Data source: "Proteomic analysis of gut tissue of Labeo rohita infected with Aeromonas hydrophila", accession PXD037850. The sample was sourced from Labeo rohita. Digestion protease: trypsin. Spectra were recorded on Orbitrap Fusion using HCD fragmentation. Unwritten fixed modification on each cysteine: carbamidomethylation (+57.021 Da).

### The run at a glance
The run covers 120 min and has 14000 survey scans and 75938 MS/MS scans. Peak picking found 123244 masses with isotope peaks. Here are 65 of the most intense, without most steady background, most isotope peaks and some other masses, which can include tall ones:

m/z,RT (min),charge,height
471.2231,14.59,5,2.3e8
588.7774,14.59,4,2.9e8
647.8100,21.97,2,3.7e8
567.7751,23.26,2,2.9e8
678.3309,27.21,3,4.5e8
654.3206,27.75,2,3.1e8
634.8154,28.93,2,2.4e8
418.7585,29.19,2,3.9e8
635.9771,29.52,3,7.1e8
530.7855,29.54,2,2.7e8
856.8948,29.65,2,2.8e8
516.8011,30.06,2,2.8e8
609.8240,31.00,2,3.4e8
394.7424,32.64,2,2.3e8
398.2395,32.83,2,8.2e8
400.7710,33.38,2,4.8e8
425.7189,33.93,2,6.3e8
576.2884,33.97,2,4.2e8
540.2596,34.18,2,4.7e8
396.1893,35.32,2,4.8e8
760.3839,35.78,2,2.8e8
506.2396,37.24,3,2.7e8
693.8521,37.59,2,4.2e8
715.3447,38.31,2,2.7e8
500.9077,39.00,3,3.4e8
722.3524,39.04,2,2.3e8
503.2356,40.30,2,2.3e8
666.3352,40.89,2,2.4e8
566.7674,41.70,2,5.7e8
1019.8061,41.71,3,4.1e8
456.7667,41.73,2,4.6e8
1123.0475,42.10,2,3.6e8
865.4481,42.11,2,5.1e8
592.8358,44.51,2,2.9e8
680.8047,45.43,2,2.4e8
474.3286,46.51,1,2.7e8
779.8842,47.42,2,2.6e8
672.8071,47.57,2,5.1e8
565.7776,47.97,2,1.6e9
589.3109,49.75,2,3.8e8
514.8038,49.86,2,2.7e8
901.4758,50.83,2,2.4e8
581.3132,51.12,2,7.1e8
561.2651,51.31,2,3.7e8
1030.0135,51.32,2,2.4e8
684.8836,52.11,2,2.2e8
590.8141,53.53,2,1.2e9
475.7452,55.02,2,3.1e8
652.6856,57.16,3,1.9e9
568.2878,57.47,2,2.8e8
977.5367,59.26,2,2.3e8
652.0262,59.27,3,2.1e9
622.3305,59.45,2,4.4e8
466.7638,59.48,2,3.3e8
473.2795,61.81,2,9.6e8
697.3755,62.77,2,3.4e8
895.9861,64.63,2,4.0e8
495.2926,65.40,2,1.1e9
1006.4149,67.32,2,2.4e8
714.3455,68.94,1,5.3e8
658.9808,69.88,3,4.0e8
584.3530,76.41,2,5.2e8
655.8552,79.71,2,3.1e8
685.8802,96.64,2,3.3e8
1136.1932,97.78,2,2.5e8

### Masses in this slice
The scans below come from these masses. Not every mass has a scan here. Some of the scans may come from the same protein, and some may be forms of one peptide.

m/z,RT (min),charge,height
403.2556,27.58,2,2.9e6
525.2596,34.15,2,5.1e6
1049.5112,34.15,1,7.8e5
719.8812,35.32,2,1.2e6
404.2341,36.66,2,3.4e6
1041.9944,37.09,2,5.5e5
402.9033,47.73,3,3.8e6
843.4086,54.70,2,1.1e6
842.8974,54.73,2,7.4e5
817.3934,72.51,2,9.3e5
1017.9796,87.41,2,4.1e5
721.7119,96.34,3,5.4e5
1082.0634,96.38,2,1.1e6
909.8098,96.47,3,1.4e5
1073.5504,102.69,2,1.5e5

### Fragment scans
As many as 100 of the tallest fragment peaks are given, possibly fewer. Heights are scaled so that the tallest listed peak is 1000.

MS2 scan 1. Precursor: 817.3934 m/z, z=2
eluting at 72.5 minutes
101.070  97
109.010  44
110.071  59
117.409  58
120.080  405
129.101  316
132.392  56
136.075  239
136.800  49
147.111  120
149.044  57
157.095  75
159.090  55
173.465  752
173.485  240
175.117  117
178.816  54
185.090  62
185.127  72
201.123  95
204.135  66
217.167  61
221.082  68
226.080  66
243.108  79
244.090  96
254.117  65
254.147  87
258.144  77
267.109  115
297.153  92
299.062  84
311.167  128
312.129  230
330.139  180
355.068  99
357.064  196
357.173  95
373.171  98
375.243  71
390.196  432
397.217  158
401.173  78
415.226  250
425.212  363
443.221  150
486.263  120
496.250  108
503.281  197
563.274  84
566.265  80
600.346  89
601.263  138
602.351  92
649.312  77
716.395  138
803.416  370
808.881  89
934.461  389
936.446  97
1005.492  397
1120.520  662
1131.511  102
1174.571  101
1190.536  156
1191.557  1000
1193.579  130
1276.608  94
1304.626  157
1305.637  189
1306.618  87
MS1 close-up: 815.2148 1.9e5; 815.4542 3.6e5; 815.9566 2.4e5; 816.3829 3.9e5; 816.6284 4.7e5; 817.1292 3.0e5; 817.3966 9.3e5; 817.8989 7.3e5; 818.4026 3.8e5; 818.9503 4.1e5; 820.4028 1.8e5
Fragment assignments:
147.111: y1
390.196: y3
503.281: y4
602.351: y5
716.395: y6
803.416: y7
934.461: y8
1005.492: y9
1120.520: y10
1191.557: y11
1304.626: y12
243.108: b4
330.139: b5
443.221: b6
1131.511: b13
129.101: y1-18
258.144: y2-18
373.171: y3-17
486.263: y4-17
312.129: b5-18
425.212: b6-18
496.250: b7-18
101.070: a2
415.226: a6
808.881: prec-17^2+
185.127: LA internal
201.123: SL internal
226.080: NE-18 internal
244.090: NE internal
357.173: INE internal
1305.637: y12 M+1
Leading candidate: AGGGSLADAMSNVINEK
Estimated confidence: 0.99
Protein: Type I cytoskeletal 47 kDa-like isoform X1 (ROHU_037179, A0A498M162)

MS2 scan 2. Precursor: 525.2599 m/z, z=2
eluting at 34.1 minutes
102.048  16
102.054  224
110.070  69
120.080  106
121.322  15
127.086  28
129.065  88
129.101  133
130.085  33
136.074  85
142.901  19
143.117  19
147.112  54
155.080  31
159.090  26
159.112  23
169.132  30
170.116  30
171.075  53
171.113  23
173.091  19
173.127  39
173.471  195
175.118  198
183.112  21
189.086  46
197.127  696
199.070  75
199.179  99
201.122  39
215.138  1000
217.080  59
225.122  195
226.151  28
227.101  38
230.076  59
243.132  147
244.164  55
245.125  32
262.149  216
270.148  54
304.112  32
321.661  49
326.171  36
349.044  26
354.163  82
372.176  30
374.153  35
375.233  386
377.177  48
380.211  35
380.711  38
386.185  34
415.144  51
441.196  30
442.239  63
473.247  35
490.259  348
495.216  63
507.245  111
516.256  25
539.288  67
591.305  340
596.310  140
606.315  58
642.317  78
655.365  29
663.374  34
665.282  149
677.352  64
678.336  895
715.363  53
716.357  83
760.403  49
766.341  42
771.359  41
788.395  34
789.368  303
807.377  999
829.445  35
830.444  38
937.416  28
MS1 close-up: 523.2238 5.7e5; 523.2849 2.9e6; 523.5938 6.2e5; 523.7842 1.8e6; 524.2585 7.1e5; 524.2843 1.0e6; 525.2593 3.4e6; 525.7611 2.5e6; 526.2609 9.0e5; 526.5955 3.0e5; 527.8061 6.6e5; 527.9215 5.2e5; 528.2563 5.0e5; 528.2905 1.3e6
Fragment assignments:
175.118: y1
262.149: y2
375.233: y3
490.259: y4
591.305: y5
678.336: y6
807.377: y7
243.132: b2
372.176: b3
245.125: y2-17
789.368: y7-18
225.122: b2-18
354.163: b3-18
441.196: b4-18
102.054: a1
215.138: a2
171.075: ST-18 internal
173.127: LS-28 internal
183.112: LS-18 internal
189.086: ST internal
199.070: ES-18 internal
201.122: LS internal
217.080: ES internal
304.112: STD internal
Leading candidate: EIESTDLSR
Estimated confidence: 0.99
Protein: Type I cytoskeletal 47 kDa-like isoform X1 (ROHU_037179, A0A498M162)

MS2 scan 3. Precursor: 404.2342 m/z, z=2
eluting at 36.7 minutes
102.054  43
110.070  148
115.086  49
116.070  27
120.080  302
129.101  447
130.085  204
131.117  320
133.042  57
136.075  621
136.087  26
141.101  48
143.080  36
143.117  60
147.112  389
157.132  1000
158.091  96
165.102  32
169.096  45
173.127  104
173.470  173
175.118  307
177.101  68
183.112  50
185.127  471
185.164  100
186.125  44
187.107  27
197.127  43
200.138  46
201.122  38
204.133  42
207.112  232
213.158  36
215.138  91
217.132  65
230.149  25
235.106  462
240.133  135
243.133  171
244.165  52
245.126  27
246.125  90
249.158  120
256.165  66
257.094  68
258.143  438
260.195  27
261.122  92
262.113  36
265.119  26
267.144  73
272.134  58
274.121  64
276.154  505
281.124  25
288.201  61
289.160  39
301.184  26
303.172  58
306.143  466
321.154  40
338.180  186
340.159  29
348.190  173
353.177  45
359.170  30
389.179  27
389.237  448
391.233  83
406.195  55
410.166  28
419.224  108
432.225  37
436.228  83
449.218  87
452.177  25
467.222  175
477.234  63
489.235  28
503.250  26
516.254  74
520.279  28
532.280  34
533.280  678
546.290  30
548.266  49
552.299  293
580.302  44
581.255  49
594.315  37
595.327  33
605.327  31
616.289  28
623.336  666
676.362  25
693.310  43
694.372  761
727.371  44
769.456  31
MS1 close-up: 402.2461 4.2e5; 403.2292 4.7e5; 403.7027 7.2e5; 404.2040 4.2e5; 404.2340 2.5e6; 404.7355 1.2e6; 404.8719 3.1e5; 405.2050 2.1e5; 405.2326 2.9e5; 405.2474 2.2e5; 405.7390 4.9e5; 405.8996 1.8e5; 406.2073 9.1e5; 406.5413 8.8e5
Fragment assignments:
147.112: y1
276.154: y2
389.237: y3
552.299: y4
623.336: y5
694.372: y6
185.127: b2
256.165: b3
419.224: b4
129.101: y1-18
130.085: y1-17
258.143: y2-18
605.327: y5-18
676.362: y6-18
157.132: a2
391.233: a4
115.086: AA-28 internal
143.080: AA internal
207.112: AY-28 internal
215.138: LE-28 internal
235.106: AY internal
243.133: LE internal
306.143: AAY internal
348.190: AYL internal
406.195: YLE internal
477.234: AYLE internal
102.054: immonium E
136.075: immonium Y
Leading candidate: LAAYLEK
Estimated confidence: 0.90
Lower-ranked matches: LAAYIEK (0.05)
These differ only by I and L, which have the same mass.
Protein: Type I cytoskeletal 47 kDa-like isoform X1 (ROHU_037179, A0A498M162)

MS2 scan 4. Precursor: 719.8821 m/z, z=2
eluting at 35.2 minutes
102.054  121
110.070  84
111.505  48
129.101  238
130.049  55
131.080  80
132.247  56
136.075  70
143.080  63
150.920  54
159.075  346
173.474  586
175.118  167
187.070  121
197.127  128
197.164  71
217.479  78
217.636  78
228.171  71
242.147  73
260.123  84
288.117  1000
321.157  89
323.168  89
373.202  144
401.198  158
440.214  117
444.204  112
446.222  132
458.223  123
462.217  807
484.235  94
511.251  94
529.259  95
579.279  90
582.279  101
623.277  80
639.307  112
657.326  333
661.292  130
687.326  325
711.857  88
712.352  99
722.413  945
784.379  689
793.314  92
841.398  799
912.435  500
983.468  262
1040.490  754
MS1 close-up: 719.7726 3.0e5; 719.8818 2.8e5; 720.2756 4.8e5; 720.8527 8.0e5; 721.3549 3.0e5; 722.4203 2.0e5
Fragment assignments:
175.118: y1
722.413: y5
159.075: b2
260.123: b3
373.202: b4
131.080: a2
102.054: immonium E
Leading candidate: TGTLTENRMLFR
Estimated confidence: 0.35
Protein: Phospholipid-transporting ATPase (ROHU_028021, A0A498LN34), if the peptide is right

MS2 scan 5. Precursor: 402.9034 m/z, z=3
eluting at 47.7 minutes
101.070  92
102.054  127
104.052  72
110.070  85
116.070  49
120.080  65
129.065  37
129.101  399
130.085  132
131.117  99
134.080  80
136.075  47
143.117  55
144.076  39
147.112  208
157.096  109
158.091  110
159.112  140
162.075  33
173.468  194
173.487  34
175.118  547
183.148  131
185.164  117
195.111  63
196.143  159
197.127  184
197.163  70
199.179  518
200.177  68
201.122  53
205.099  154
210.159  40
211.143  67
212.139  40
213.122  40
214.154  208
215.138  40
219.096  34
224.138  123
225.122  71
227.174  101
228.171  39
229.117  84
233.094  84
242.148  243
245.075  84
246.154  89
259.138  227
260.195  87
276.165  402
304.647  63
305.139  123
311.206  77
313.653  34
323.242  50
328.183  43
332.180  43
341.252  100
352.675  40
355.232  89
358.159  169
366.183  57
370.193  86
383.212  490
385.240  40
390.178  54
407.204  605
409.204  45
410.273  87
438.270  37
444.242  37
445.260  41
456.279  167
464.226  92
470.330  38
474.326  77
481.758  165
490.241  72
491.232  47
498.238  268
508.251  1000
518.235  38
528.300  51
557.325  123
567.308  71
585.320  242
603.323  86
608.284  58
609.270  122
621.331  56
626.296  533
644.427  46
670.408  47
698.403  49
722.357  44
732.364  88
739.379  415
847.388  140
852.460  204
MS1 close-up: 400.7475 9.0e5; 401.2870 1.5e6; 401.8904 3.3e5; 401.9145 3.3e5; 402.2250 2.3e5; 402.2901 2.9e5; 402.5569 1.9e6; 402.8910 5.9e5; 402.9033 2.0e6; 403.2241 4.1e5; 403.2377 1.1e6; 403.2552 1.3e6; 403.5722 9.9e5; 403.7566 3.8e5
Fragment assignments:
175.118: y1
246.154: y2
383.212: y3
498.238: y4
626.296: y5
313.653: y5^2+
739.379: y6
370.193: y6^2+
852.460: y7
227.174: b2
355.232: b3
158.091: y1-17
366.183: y3-17
608.284: y5-18
609.270: y5-17
304.647: y5-18^2+
305.139: y5-17^2+
722.357: y6-17
481.758: y8-18^2+
199.179: a2
101.070: immonium Q
110.070: immonium H
Leading candidate: LLQLIQDHAR
Estimated confidence: 0.99
Protein: Type I cytoskeletal 47 kDa-like isoform X1 (ROHU_037179, A0A498M162)
Probable second peptide in the scan: KVLDELTMTR (3+, m/z 402.56): b2 228.171, y2 276.165, b3 341.252, y3 407.204, b4 456.279, y4 508.251, b5 585.320, y5 621.331, b6 698.403

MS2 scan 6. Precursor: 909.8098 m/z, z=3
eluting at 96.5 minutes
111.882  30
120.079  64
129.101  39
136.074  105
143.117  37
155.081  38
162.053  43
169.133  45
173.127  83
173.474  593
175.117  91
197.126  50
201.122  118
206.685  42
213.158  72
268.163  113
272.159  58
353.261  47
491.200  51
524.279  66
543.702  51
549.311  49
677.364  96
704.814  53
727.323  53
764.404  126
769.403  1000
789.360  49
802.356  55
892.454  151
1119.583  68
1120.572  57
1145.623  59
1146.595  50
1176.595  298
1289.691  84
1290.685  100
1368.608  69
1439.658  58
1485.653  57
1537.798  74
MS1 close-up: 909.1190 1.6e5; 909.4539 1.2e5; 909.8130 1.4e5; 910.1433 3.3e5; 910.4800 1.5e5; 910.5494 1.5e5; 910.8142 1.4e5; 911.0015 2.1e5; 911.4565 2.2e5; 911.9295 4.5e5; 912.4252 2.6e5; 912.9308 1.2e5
Fragment assignments:
175.117: y1
549.311: y5
677.364: y7
764.404: y8
892.454: y9
1119.583: y12
1176.595: y13
1289.691: y14
201.122: b2
272.159: b3
173.127: a2
268.163: APV internal
120.079: immonium F
136.074: immonium Y
1290.685: y14 M+1
Leading candidate: SLAPVSFSSYGQTLLGGGLQSGAGLGFR
Estimated confidence: 0.90
Protein: Type I cytoskeletal 47 kDa-like isoform X1 (ROHU_037179, A0A498M162)

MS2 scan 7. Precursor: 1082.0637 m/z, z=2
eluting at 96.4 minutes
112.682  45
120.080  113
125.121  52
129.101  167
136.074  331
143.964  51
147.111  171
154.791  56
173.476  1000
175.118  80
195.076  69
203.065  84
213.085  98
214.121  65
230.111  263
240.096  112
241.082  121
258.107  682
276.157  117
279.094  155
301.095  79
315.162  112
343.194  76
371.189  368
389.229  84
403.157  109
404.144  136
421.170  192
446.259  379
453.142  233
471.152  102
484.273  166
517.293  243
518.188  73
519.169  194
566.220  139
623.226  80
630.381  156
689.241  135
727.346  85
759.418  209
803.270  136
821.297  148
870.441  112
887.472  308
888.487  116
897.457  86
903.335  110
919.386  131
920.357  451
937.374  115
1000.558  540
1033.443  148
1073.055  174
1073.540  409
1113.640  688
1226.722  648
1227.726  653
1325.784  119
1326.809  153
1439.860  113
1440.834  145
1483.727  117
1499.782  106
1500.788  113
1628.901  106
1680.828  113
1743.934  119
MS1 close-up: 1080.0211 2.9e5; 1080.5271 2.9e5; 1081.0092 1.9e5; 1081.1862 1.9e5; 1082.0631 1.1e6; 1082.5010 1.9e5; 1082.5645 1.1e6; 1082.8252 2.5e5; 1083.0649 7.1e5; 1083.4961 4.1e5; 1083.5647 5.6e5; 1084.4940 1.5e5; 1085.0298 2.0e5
Fragment assignments:
147.111: y1
276.157: y2
389.229: y3
446.259: y4
517.293: y5
630.381: y6
759.418: y7
887.472: y8
1000.558: y9
1113.640: y10
1226.722: y11
1325.784: y12
1439.860: y13
258.107: b2
421.170: b3
623.226: b5
937.374: b8
129.101: y1-18
870.441: y8-17
240.096: b2-18
241.082: b2-17
403.157: b3-18
404.144: b3-17
518.188: b4-18
519.169: b4-17
821.297: b7-17
919.386: b8-18
920.357: b8-17
1033.443: b9-17
230.111: a2
1073.055: prec-18^2+
1073.540: prec-17^2+
203.065: DS internal
279.094: YD internal
315.162: TNV internal
371.189: LQE internal
484.273: LLQE internal
136.074: immonium Y
1227.726: y11 M+1
Leading candidate: QEYDSTNVILLQELAGLEK
Estimated confidence: 0.99
Protein: Type I cytoskeletal 47 kDa-like isoform X1 (ROHU_037179, A0A498M162)

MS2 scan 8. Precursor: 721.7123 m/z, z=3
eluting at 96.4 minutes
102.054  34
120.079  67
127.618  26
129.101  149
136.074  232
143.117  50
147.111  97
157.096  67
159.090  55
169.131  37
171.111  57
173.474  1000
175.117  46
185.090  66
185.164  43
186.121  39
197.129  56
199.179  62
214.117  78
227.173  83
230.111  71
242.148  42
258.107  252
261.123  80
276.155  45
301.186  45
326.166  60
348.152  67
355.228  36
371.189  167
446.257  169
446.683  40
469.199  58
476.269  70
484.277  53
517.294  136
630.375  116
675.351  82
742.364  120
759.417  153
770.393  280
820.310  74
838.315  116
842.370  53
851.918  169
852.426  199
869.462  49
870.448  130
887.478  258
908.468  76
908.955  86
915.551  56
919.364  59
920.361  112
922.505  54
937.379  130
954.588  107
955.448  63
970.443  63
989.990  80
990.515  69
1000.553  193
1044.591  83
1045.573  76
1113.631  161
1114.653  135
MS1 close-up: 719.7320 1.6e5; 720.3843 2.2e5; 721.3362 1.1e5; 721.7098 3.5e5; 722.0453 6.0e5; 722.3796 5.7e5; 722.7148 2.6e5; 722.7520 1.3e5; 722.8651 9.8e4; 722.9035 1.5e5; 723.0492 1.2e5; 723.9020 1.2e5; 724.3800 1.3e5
The same neutral mass as scan 7, in a different charge state and at about the same time. Recurring here: scan 7's y2, y4, y5, y6, y7, y8, y9 and y10.
Fragment assignments:
147.111: y1
276.155: y2
446.257: y4
517.294: y5
630.375: y6
759.417: y7
887.478: y8
1000.553: y9
1113.631: y10
258.107: b2
838.315: b7
937.379: b8
129.101: y1-18
869.462: y8-18
870.448: y8-17
820.310: b7-18
919.364: b8-18
920.361: b8-17
230.111: a2
242.148: LAG internal
355.228: LLQ internal
371.189: LQE internal
102.054: immonium E
136.074: immonium Y
Leading candidate: QEYDSTNVILLQELAGLEK
Estimated confidence: 0.99
Protein: Type I cytoskeletal 47 kDa-like isoform X1 (ROHU_037179, A0A498M162)

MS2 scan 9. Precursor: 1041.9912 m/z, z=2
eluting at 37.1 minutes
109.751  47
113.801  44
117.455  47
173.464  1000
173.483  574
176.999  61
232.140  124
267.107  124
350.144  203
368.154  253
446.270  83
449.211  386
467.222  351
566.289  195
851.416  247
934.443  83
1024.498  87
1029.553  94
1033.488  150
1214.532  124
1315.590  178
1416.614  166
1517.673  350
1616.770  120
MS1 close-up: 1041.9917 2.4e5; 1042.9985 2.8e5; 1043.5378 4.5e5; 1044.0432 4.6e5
Fragment assignments:
232.140: y2
1214.532: y12
1315.590: y13
1517.673: y15
267.107: b2
368.154: b3
467.222: b4
566.289: b5
350.144: b3-18
449.211: b4-18
851.416: b8-18
Leading candidate: [Acetyl]-SHTVVTTTTTTTTTSSSDGR
Estimated confidence: 0.90
Protein: CKLF-like MARVEL transmembrane domain-containing protein 7 (H4Q32_017314, A0ABQ8LX78)

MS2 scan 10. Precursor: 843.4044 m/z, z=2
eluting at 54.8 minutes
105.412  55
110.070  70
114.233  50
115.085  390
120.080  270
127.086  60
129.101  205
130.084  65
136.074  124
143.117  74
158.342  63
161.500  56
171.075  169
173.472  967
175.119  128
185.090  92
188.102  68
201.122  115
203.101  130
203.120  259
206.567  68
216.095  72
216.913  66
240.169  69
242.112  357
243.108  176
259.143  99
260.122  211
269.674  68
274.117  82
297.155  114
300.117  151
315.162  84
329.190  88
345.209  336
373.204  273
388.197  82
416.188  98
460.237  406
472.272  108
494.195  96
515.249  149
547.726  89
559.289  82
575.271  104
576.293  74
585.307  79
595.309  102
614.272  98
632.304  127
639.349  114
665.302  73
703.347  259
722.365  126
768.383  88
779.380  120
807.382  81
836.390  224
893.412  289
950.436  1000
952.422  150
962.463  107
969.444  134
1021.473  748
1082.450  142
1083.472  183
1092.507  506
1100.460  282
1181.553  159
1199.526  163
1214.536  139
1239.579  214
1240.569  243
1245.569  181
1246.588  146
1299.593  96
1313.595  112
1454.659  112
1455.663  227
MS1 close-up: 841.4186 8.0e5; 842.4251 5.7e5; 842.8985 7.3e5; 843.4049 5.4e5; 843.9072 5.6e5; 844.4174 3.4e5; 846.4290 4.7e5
Fragment assignments:
175.119: y1
722.365: y8
779.380: y9
836.390: y10
893.412: y11
950.436: y12
1021.473: y13
1092.507: y14
1239.579: y15
1454.659: y18
768.383: y19-18^2+
575.271: b6-18
203.120: a2
216.095: GGT internal
243.108: AGGG internal
315.162: VGGT internal
120.080: immonium F
1455.663: y18 M+1
Leading candidate: MVGGTFAAGGGGGSAGAGFR selected as M+1
Estimated confidence: 0.90
Protein: Type I cytoskeletal 47 kDa-like isoform X1 (ROHU_037179, A0A498M162)

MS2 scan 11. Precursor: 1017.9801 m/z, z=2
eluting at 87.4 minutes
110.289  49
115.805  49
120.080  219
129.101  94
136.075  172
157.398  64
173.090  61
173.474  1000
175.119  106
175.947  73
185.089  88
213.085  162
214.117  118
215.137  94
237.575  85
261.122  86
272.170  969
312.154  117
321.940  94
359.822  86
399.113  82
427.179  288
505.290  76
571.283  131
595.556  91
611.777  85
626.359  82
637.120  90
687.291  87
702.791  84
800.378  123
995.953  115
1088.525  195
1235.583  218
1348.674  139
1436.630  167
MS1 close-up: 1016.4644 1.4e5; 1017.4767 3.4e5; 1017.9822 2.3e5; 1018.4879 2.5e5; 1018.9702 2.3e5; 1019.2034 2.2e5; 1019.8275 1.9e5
Fragment assignments:
175.119: y1
272.170: y2
571.283: y5
1088.525: y10
1235.583: y11
1348.674: y12
213.085: b2
312.154: b3
427.179: b4
687.291: b6
800.378: b7
185.089: a2
215.137: TL internal
261.122: PY internal
120.080: immonium F
136.075: immonium Y
Leading candidate: DPVDPYIFTSDTLPSDPR
Estimated confidence: 0.90
Protein: Protein-glucosylgalactosylhydroxylysine glucosidase (H4Q32_018724, A0ABQ8LFZ3)

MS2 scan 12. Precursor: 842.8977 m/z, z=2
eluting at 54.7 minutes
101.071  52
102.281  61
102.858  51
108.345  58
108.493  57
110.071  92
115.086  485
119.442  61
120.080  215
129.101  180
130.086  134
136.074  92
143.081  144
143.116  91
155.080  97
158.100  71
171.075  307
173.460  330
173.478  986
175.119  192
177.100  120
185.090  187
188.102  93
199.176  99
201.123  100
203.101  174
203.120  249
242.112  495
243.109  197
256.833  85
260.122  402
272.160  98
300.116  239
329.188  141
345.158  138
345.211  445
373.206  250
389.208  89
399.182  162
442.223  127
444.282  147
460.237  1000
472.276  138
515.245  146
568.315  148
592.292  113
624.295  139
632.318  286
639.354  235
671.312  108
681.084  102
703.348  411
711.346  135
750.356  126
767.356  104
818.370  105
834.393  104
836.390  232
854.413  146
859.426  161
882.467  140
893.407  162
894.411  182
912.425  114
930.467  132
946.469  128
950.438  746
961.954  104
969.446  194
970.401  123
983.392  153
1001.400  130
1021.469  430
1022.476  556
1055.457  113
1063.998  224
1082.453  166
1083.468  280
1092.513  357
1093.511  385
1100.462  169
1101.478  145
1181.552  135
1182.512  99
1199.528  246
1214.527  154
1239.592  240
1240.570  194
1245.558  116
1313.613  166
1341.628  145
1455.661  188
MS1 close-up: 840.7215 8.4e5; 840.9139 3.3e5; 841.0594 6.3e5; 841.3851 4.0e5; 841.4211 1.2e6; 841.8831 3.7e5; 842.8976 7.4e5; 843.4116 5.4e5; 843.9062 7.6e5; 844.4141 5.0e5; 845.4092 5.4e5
Fragment assignments:
175.119: y1
836.390: y10
893.407: y11
950.438: y12
1021.469: y13
1092.513: y14
1239.592: y15
345.158: b4
818.370: y10-18
203.120: a2
834.393: prec-17^2+
120.080: immonium F
894.411: y11 M+1
1093.511: y14 M+1
Leading candidate: MVGGTFAAGGGGGSAGAGFR
Estimated confidence: 0.90
Protein: Type I cytoskeletal 47 kDa-like isoform X1 (ROHU_037179, A0A498M162)

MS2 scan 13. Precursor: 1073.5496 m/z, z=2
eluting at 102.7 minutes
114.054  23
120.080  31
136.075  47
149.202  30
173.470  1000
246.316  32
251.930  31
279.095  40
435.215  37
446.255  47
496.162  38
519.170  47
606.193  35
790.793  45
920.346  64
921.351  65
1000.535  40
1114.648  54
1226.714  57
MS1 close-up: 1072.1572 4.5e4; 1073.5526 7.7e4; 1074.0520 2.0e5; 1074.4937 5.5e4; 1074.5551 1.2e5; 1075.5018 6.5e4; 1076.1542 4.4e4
Relative to scan 7, the neutral mass is about 17.03 Da lighter. The peaks in common include that scan's y4 and y11. Shifted by that mass: scan 7's b5 to 606.193, b8 to 920.346.
Fragment assignments:
446.255: y4
1226.714: y11
606.193: b5
920.346: b8
136.075: immonium Y
921.351: b8 M+1
Leading candidate: [Gln->pyro-Glu]-QEYDSTNVILLQELAGLEK
Estimated confidence: 0.60
Protein: Type I cytoskeletal 47 kDa-like isoform X1 (ROHU_037179, A0A498M162), if the peptide is right

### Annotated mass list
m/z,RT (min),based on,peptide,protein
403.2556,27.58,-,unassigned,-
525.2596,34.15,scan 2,EIESTDLSR,Type I cytoskeletal 47 kDa-like isoform X1 (A0A498M162)
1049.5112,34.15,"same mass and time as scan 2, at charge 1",EIESTDLSR,Type I cytoskeletal 47 kDa-like isoform X1 (A0A498M162)
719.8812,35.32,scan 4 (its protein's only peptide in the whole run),TGTLTENRMLFR (only a guess),"Phospholipid-transporting ATPase (A0A498LN34), if the peptide is right (rests on one peptide)"
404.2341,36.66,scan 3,LAAYLEK,Type I cytoskeletal 47 kDa-like isoform X1 (A0A498M162)
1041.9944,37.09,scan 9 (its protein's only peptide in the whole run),[Acetyl]-SHTVVTTTTTTTTTSSSDGR,CKLF-like MARVEL transmembrane domain-containing protein 7 (A0ABQ8LX78) (rests on one peptide)
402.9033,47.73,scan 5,LLQLIQDHAR,Type I cytoskeletal 47 kDa-like isoform X1 (A0A498M162)
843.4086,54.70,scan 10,MVGGTFAAGGGGGSAGAGFR selected as M+1,Type I cytoskeletal 47 kDa-like isoform X1 (A0A498M162)
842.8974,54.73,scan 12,MVGGTFAAGGGGGSAGAGFR,Type I cytoskeletal 47 kDa-like isoform X1 (A0A498M162)
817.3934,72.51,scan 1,AGGGSLADAMSNVINEK,Type I cytoskeletal 47 kDa-like isoform X1 (A0A498M162)
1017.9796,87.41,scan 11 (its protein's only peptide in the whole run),DPVDPYIFTSDTLPSDPR,Protein-glucosylgalactosylhydroxylysine glucosidase (A0ABQ8LFZ3) (rests on one peptide)
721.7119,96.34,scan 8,QEYDSTNVILLQELAGLEK,Type I cytoskeletal 47 kDa-like isoform X1 (A0A498M162)
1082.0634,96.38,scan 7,QEYDSTNVILLQELAGLEK,Type I cytoskeletal 47 kDa-like isoform X1 (A0A498M162)
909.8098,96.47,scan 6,SLAPVSFSSYGQTLLGGGLQSGAGLGFR,Type I cytoskeletal 47 kDa-like isoform X1 (A0A498M162)
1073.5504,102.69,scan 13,[Gln->pyro-Glu]-QEYDSTNVILLQELAGLEK (uncertain),"Type I cytoskeletal 47 kDa-like isoform X1 (A0A498M162), if the peptide is right"

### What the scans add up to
- Scans 1, 2, 3, 5, 6, 7, 8, 10 and 12: 7 peptides of Type I cytoskeletal 47 kDa-like isoform X1 (ROHU_037179, A0A498M162). These scans cover residues 16-43, 105-141, 151-157, 200-209, 250-268 and 298-306 of its 519 residues. Scan 13 may belong here too.